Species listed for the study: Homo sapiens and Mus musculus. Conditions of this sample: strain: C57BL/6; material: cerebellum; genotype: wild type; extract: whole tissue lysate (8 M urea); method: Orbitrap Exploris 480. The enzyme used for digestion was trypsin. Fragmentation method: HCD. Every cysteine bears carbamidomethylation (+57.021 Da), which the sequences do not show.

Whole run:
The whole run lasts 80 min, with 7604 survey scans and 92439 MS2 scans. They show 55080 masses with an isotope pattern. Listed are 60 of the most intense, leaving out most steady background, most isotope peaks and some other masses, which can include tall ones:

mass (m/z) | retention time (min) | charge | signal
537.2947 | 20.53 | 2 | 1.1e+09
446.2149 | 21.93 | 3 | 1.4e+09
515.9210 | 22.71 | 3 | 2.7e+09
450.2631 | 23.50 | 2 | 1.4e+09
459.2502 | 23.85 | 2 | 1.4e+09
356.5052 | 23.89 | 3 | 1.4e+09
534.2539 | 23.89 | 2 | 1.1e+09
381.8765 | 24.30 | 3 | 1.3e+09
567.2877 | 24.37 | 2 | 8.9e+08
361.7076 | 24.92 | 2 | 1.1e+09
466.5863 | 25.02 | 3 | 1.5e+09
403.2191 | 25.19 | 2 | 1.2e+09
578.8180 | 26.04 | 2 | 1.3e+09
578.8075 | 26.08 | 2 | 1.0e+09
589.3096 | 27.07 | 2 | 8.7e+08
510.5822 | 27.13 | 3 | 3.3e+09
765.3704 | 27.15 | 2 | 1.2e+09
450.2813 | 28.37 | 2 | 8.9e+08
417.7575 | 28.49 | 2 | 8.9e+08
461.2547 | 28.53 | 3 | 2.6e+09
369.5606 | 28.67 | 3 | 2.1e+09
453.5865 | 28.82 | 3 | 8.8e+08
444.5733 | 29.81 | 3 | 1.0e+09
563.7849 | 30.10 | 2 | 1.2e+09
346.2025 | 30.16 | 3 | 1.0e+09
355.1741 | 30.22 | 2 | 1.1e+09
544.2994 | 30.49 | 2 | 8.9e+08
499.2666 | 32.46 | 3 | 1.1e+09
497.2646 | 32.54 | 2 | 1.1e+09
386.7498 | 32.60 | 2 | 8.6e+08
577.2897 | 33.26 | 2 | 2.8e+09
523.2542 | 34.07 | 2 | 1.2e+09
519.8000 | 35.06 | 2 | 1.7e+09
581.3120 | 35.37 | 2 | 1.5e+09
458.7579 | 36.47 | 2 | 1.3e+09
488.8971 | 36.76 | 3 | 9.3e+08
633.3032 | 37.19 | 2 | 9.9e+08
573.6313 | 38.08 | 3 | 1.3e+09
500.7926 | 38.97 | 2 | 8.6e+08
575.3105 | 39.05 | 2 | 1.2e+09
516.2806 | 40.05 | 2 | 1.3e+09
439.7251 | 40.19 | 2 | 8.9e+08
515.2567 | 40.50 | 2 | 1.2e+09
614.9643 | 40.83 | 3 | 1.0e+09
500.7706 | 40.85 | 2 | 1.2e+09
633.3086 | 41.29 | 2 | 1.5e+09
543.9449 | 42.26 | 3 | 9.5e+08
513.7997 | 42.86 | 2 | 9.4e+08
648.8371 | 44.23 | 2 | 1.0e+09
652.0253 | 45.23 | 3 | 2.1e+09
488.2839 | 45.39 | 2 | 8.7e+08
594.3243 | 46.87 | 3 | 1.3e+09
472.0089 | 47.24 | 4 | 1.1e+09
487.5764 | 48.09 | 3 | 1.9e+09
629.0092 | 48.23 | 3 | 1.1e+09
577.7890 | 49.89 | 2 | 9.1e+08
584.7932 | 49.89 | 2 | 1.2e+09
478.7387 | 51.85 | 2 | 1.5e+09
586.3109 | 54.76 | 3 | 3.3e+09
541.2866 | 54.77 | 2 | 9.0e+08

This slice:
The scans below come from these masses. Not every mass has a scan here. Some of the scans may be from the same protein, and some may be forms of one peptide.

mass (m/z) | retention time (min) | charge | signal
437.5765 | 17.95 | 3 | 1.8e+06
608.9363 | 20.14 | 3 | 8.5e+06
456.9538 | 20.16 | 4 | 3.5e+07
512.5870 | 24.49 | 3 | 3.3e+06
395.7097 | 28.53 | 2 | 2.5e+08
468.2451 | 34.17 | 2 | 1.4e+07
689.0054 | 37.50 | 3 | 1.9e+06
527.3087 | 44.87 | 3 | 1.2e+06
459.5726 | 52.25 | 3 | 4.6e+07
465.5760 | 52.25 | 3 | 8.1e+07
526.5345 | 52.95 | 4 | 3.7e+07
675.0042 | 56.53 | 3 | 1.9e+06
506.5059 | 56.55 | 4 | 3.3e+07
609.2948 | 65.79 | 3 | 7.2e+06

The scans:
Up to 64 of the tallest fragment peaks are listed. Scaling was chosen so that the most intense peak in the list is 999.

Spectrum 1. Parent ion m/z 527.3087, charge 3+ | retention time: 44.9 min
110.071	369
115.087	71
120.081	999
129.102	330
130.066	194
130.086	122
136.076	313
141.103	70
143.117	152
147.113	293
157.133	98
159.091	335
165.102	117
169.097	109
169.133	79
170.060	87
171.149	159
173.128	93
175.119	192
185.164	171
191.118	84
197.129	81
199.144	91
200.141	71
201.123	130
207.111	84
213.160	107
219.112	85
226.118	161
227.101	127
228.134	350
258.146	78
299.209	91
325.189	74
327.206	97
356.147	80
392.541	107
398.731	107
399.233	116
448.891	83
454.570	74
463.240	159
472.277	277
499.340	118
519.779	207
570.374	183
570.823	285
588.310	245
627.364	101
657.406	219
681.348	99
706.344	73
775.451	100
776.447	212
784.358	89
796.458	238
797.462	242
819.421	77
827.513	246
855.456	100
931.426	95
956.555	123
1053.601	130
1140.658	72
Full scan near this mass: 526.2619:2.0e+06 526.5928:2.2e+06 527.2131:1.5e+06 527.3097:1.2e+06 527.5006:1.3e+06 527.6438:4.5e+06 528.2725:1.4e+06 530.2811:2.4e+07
What each peak is:
ion	m/z
y1+ +K	147.113
y5+	570.374
y6+ +S	657.406
y8+ +GL	827.513
y9+ +E	956.555
y10+ +P	1053.601
y11+ +S	1140.658
y11++	570.823
y12++ +I	627.364
b3+ +GGL	228.134
b4+ +V	327.206
y1-H2O+	129.102
y1-NH3+	130.086
a3+	200.141
a4+	299.209
int GLS	258.146
Putative IDs:
#1 GGLVISPEGLSPAVRK (99%)
From: Acyl-CoA dehydrogenase family member 10 (Acad10, Q8K370)

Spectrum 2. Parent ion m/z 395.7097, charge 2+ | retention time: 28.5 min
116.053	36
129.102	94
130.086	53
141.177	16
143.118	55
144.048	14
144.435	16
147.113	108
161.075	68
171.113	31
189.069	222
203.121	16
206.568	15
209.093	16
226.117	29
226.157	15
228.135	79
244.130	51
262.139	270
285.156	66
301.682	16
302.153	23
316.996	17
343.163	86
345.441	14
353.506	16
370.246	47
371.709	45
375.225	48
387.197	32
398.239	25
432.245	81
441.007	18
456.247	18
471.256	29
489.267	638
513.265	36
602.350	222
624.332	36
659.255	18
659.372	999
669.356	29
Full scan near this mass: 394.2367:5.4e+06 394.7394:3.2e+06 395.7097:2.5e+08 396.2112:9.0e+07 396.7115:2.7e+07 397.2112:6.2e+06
What each peak is:
ion	m/z
y1+ +K	147.113
y2+ +D	262.139
y3+ +L	375.225
y4+ +G	432.245
y5+ +G	489.267
y6+ +I	602.350
y6++	301.682
y7+ +G	659.372
b2+ +MG	189.069
b3+ +I	302.153
y1-H2O+	129.102
y1-NH3+	130.086
y2-H2O+	244.130
y5-H2O+	471.256
a2+	161.075
parent-NH3++	387.197
int GI-CO	143.118
int GI	171.113
int GIG	228.135
int GIGG	285.156
int GGLD	343.163
Putative IDs:
#1 MGIGGLDK (99%)
From: Vesicle-fusing ATPase (Nsf, P46460)

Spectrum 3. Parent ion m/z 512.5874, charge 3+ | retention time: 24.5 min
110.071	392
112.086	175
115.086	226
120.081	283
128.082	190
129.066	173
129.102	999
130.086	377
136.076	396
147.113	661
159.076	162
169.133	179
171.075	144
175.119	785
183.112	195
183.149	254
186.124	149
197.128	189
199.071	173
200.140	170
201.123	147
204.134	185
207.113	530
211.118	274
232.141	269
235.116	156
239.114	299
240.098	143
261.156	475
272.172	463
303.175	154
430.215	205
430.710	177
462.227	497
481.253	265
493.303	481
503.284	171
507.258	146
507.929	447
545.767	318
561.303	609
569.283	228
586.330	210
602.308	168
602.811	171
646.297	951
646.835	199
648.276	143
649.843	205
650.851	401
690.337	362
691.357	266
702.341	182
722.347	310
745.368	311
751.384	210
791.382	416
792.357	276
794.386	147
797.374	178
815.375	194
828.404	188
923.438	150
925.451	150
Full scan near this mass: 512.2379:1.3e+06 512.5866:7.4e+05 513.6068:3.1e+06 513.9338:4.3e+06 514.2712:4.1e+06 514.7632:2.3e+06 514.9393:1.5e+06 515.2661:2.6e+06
What each peak is:
ion	m/z
y1+ +R	175.119
y5+	561.303
y6+ +E	690.337
y7+ +T	791.382
b3+ +RLC	430.215
b5+ +TD	646.297
b6+ +V	745.368
b7-H2O+	828.404
imm(R-NH3)	112.086
Putative IDs:
#1 RLCTDVTESEVAR (99%)
From: Mitochondrial-processing peptidase subunit beta (Pmpcb, Q9CXT8)

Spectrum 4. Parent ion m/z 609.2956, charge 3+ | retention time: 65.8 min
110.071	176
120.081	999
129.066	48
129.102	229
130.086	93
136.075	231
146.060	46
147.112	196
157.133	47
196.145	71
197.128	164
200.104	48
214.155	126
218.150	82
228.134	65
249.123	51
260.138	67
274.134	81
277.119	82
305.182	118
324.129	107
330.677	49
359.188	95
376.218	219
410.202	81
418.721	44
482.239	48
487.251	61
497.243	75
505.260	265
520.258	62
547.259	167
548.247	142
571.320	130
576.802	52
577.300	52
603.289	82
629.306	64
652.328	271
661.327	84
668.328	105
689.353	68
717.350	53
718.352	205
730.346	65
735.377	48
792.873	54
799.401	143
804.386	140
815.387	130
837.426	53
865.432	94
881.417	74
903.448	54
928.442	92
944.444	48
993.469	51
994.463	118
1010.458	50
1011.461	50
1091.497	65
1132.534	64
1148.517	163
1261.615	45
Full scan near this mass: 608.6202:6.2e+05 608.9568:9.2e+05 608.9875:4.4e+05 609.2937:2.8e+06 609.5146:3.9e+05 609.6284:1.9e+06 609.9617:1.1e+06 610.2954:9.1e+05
What each peak is: no ion series assigned
Putative IDs: unidentified

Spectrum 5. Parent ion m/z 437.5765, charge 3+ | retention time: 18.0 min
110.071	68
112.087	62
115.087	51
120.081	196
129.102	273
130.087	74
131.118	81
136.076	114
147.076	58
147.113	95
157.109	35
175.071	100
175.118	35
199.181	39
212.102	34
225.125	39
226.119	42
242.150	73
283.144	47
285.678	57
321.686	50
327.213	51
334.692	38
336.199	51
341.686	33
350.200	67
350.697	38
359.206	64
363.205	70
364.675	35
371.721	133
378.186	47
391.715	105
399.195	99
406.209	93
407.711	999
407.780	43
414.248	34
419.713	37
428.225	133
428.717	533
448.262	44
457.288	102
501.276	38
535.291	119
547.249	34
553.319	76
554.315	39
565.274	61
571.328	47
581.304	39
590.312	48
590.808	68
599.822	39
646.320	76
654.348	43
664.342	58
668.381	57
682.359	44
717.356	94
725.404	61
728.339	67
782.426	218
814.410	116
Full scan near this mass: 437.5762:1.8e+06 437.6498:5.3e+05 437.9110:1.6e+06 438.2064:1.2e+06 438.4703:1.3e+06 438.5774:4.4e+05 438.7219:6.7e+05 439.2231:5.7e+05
What each peak is:
ion	m/z
y1+ +K	147.113
y4+ +PGR	457.288
y5+ +N	571.328
y6+ +P	668.381
y6++	334.692
y7+ +G	725.404
y7++	363.205
y8+ +G	782.426
y8++	391.715
y9++ +I	448.262
y11++ +SS	535.291
b2+ +IQ	242.150
y1-H2O+	129.102
y1-NH3+	130.087
y12-H2O++	590.312
y12-NH3++	590.808
b2-NH3+	225.125
int GGP	212.102
imm(R-NH3)	112.087
Putative IDs:
#1 IQSSIGGPNPGRK (99%)
From: NHL repeat-containing protein 2 (Nhlrc2, Q8BZW8)

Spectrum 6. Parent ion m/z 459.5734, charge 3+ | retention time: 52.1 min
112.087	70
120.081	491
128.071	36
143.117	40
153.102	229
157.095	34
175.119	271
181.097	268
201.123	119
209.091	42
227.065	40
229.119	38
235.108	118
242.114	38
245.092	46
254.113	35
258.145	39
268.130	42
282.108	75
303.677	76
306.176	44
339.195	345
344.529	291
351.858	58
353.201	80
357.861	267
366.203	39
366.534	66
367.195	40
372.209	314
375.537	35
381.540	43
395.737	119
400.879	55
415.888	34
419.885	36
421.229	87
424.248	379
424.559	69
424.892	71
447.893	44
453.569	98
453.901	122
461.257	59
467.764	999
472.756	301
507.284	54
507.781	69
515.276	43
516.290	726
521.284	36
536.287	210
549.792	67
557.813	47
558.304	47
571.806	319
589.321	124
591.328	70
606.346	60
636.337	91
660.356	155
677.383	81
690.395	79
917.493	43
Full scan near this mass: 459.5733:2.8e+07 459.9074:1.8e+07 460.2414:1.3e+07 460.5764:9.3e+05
What each peak is:
ion	m/z
y1+ +R	175.119
y5+	606.346
y5++	303.677
y6+ +A	677.383
y6++	339.195
y7++ +I	395.737
y8++ +G	424.248
y9++ +S	467.764
y10++ +P	516.290
y10+++	344.529
y11++ +T(-18.01)	557.813
y11+++	372.209
y12+++ +F	421.229
y3-NH3+	461.257
y5-NH3+	589.321
y6-NH3+	660.356
y9-NH3+	917.493
y10-H2O++	507.284
y10-NH3++	507.781
b2-H2O+	245.092
a2+	235.108
parent-H2O+++	453.569
parent-NH3+++	453.901
int T(-18.01)P-CO	153.102
int T(-18.01)P	181.097
int PSG	242.114
int SGI	258.145
int T(-18.01)PS	268.130
imm(R-NH3)	112.087
imm(F)	120.081
Putative IDs:
#1 DFT(-18.01)PSGIAGAFRR (55%)
#2 D(-18.01)FTPSGIAGAFRR (30%)
From: ATP synthase F(0) complex subunit f, mitochondrial (Atp5mf, P56135)

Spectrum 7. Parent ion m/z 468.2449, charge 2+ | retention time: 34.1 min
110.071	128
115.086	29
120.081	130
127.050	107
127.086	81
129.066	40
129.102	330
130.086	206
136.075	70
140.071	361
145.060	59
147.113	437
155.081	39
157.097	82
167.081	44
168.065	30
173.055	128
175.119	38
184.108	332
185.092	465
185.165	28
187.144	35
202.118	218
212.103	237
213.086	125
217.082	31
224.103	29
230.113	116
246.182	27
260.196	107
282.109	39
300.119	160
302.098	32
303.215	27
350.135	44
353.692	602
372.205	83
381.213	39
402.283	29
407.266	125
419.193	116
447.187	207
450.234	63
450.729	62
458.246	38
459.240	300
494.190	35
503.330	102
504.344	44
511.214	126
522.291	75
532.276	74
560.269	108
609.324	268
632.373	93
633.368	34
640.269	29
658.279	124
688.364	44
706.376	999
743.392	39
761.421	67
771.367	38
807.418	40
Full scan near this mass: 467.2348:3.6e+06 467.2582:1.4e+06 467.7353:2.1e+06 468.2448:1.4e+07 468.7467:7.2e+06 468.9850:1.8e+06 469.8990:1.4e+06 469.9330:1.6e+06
What each peak is:
ion	m/z
y1+ +K	147.113
y2+ +L	260.196
y3+ +F	407.266
y4+ +D	522.291
y5+ +S	609.324
y6+ +P	706.376
y6++	353.692
y7+ +T	807.418
b2+ +QT	230.113
y1-H2O+	129.102
y1-NH3+	130.086
y6-H2O+	688.364
b2-H2O+	212.103
b2-NH3+	213.086
b5-H2O+	511.214
b6-H2O+	658.279
b7-H2O+	771.367
a2+	202.118
parent-H2O++	459.240
int PS-CO	157.097
int PS-H2O	167.081
int PS	185.092
int PSD-H2O	282.109
int PSD	300.119
int SDF	350.135
int PSDF	447.187
int PSDFL	560.269
imm(F)	120.081
Putative IDs:
#1 QTPSDFLK (99%)
From: U6 snRNA-associated Sm-like protein LSm6 (Lsm6, P62313)

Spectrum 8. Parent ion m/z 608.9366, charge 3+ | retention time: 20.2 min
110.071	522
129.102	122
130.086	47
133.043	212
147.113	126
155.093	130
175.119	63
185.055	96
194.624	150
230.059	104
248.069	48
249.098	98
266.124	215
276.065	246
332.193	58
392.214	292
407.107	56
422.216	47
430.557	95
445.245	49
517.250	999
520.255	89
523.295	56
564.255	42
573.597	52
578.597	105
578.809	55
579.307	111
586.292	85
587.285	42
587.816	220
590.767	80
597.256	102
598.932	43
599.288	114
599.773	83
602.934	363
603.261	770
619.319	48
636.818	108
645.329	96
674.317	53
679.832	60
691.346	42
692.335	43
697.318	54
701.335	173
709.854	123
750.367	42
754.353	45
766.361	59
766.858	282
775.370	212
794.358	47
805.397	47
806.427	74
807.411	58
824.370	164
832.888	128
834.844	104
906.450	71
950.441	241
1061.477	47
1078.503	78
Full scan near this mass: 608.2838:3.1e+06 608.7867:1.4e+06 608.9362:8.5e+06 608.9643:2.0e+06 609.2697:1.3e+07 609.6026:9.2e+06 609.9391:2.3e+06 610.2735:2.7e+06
What each peak is:
ion	m/z
y1+ +R	175.119
y3++ +RG	194.624
y6+ +SSE	691.346
y8++ +VV	445.245
y9++ +R	523.295
y10++ +E	587.816
y11++ +D	645.329
y12++ +E	709.854
y13++ +M	775.370
y13+++	517.250
y14++ +D	832.888
b2+ +CD	276.065
b3+ +M	407.107
y5-NH3+	587.285
y6-NH3+	674.317
y10-H2O++	578.809
y10-NH3++	579.307
y11-NH3++	636.818
y12-NH3++	701.335
y13-H2O++	766.361
y13-NH3++	766.858
y14-NH3++	824.370
a1+	133.043
a2+	248.069
parent-H2O+++	602.934
parent-NH3+++	603.261
Putative IDs:
#1 CDMEDERVVSSERGR (99%)
From: Ras-related protein Rab-3A (Rab3a, P63011)

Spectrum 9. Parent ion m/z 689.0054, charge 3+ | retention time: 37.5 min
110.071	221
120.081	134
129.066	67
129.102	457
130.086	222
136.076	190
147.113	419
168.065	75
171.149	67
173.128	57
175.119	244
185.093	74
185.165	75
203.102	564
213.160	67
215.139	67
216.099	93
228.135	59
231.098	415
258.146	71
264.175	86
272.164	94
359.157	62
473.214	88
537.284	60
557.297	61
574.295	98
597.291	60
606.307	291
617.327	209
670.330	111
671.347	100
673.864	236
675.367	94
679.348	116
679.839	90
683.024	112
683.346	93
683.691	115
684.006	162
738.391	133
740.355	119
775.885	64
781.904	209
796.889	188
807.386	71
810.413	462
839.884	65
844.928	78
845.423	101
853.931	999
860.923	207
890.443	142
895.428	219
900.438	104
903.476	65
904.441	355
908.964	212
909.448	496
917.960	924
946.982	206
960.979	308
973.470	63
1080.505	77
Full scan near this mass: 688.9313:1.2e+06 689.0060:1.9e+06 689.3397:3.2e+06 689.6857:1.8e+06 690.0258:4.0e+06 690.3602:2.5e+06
What each peak is:
ion	m/z
y1+ +K	147.113
y6+	675.367
y8+ +LD	903.476
y11++ +SSR	617.327
y12++ +L	673.864
y13++ +E	738.391
y14++ +S	781.904
y15++ +G	810.413
y16++ +S	853.931
y17++ +Q	917.960
b2+ +TE	231.098
b3+ +Q	359.157
b17++	895.428
y1-H2O+	129.102
y1-NH3+	130.086
y2-H2O+	258.146
y5-NH3+	557.297
y16-H2O++	844.928
y16-NH3++	845.423
y17-H2O++	908.964
y17-NH3++	909.448
y18-H2O++	973.470
a2+	203.102
int TL	215.139
int QS	216.099
int LN	228.135
Putative IDs:
#1 TEQSGSELSSRLDTLNAEK (99%)
From: Huntingtin-interacting protein 1-related protein (Hip1r, Q9JKY5)

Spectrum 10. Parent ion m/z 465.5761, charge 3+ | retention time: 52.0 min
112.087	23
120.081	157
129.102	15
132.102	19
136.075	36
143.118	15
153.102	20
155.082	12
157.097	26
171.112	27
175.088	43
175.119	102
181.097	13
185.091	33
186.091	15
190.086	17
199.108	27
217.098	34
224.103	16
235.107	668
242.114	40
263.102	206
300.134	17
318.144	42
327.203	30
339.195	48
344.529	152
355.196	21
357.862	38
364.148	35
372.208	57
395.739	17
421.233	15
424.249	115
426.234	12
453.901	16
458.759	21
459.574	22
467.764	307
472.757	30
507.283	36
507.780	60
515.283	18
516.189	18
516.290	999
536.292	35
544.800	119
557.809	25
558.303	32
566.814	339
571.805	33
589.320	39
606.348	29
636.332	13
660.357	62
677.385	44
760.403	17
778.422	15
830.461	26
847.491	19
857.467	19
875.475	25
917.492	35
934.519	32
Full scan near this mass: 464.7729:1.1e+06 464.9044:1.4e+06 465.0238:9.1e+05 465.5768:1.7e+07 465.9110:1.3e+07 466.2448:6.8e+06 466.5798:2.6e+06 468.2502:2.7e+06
What each peak is:
ion	m/z
y1+ +R	175.119
y5+	606.348
y6+ +A	677.385
y6++	339.195
y7++ +I	395.739
y8+ +G	847.491
y8++	424.249
y9+ +S	934.519
y9++	467.764
y10++ +P	516.290
y10+++	344.529
y11++ +T	566.814
b2+ +DF	263.102
b3+ +T	364.148
y5-NH3+	589.320
y6-NH3+	660.357
y8-NH3+	830.461
y9-NH3+	917.492
y9-H2O++	458.759
y10-H2O++	507.283
y10-NH3++	507.780
y11-H2O++	557.809
y11-NH3++	558.303
a2+	235.107
parent-H2O+++	459.574
int GI-CO	143.118
int PS-CO	157.097
int GI	171.112
int TP-H2O	181.097
int PS	185.091
int TP	199.108
int PSG-H2O	224.103
int PSG	242.114
int PSGI	355.196
int PSGIA	426.234
imm(R-NH3)	112.087
imm(F)	120.081
Putative IDs:
#1 DFTPSGIAGAFRR (99%)
From: ATP synthase F(0) complex subunit f, mitochondrial (Atp5mf, P56135)

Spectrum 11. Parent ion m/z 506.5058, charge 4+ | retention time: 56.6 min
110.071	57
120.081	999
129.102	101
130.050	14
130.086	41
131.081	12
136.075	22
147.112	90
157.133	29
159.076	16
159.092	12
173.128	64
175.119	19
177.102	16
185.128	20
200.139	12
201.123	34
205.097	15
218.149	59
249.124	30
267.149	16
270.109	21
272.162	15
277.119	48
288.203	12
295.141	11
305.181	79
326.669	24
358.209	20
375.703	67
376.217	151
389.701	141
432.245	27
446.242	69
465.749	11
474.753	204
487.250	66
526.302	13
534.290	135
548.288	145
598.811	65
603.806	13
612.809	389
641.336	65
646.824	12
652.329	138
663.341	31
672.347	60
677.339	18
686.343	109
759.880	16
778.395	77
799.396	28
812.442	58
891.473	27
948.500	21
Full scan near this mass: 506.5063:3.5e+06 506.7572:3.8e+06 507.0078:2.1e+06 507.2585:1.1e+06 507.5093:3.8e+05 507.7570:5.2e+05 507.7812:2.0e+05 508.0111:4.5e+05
What each peak is:
ion	m/z
y1+ +K	147.112
y2+ +A	218.149
y3+ +S	305.181
y4+ +A	376.217
y6+ +FE	652.329
y6++	326.669
y7+ +F	799.396
b6+	641.336
b7+ +H	778.395
b7++	389.701
b8+ +L	891.473
b8++	446.242
b9+ +G	948.500
b9++	474.753
b10++ +F	548.288
b11++ +E	612.809
b12++ +F	686.343
b13++ +F	759.880
y1-H2O+	129.102
y1-NH3+	130.086
y2-H2O+	200.139
y2-NH3+	201.123
y4-H2O+	358.209
y5-H2O+	487.250
b9-H2O++	465.749
b11-H2O++	603.806
b12-H2O++	677.339
int AS-CO	131.081
int LA-CO	157.133
int AS	159.076
int GF-CO	177.102
int LA	185.128
int GF	205.097
int FE-CO	249.124
int FF-CO	267.149
int FE	277.119
int FF	295.141
imm(H)	110.071
imm(F)	120.081
Putative IDs:
#1 GRQLADHLGFEFFEASAK (99%)
From: Ras-related protein Rab-3A (Rab3a, P63011)

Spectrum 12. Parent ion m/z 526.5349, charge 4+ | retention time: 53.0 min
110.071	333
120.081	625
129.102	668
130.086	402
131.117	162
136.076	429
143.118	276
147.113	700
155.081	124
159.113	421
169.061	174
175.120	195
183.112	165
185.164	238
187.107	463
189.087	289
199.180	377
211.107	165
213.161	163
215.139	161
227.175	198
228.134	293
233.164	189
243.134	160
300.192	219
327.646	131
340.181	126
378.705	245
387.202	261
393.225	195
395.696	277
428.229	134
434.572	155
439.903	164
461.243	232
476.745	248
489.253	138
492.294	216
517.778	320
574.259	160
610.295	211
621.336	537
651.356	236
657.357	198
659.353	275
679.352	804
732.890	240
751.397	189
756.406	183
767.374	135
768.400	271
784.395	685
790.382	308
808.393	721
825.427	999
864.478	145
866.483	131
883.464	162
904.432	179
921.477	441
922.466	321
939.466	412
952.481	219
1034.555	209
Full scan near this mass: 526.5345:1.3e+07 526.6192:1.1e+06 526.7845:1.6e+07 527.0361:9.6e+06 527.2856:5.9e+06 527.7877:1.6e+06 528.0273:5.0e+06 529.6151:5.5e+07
What each peak is:
ion	m/z
y1+ +K	147.113
y4+ +HSG	428.229
y7+ +GPP	679.352
y7++	340.181
y8+ +E	808.393
y9+ +L	921.477
y9++	461.243
y10+ +L	1034.555
b5+	574.259
b7+ +PL	784.395
b8+ +V	883.464
y1-H2O+	129.102
y1-NH3+	130.086
y2-NH3+	187.107
y8-H2O+	790.382
y8-H2O++	395.696
y13-H2O++	651.356
b6-NH3++	327.646
b7-NH3+	767.374
b9-H2O+	952.481
b9-H2O++	476.745
b14-NH3++	732.890
int GP	155.081
int LV-CO	185.164
int LL-CO	199.180
int LV	213.161
int LE-CO	215.139
int LL	227.175
int LE	243.134
int LVS	300.192
imm(H)	110.071
Putative IDs:
#1 NSDRTPLVSVLLEGPPHSGK (90%)
From: Vesicle-fusing ATPase (Nsf, P46460)

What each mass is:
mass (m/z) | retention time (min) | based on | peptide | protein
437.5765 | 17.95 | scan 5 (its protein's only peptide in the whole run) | IQSSIGGPNPGRK | Nhlrc2 (rests on one peptide)
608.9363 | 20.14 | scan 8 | CDMEDERVVSSERGR | Rab3a
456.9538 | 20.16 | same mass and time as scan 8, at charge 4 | CDMEDERVVSSERGR | Rab3a
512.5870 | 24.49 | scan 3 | RLCTDVTESEVAR | Pmpcb
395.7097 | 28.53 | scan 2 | MGIGGLDK | Nsf
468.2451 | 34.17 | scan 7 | QTPSDFLK | Lsm6
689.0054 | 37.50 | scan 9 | TEQSGSELSSRLDTLNAEK | Hip1r
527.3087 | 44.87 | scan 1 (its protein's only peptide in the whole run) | GGLVISPEGLSPAVRK | Acad10 (rests on one peptide)
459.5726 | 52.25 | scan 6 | DFT(-18.01)PSGIAGAFRR (site uncertain) | Atp5mf
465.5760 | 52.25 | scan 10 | DFTPSGIAGAFRR | Atp5mf
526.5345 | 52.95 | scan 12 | NSDRTPLVSVLLEGPPHSGK | Nsf
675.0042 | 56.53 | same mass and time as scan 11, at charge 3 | GRQLADHLGFEFFEASAK | Rab3a
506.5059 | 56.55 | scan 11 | GRQLADHLGFEFFEASAK | Rab3a
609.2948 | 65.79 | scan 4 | unknown | -

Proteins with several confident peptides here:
- Scans 2 and 12: 2 peptides of Vesicle-fusing ATPase (Nsf, P46460). These scans cover residues 218-225 and 530-549 of its 744 residues.
- Scans 8 and 11: 2 peptides of Ras-related protein Rab-3A (Rab3a, P63011). These scans cover residues 137-167 of its 220 residues.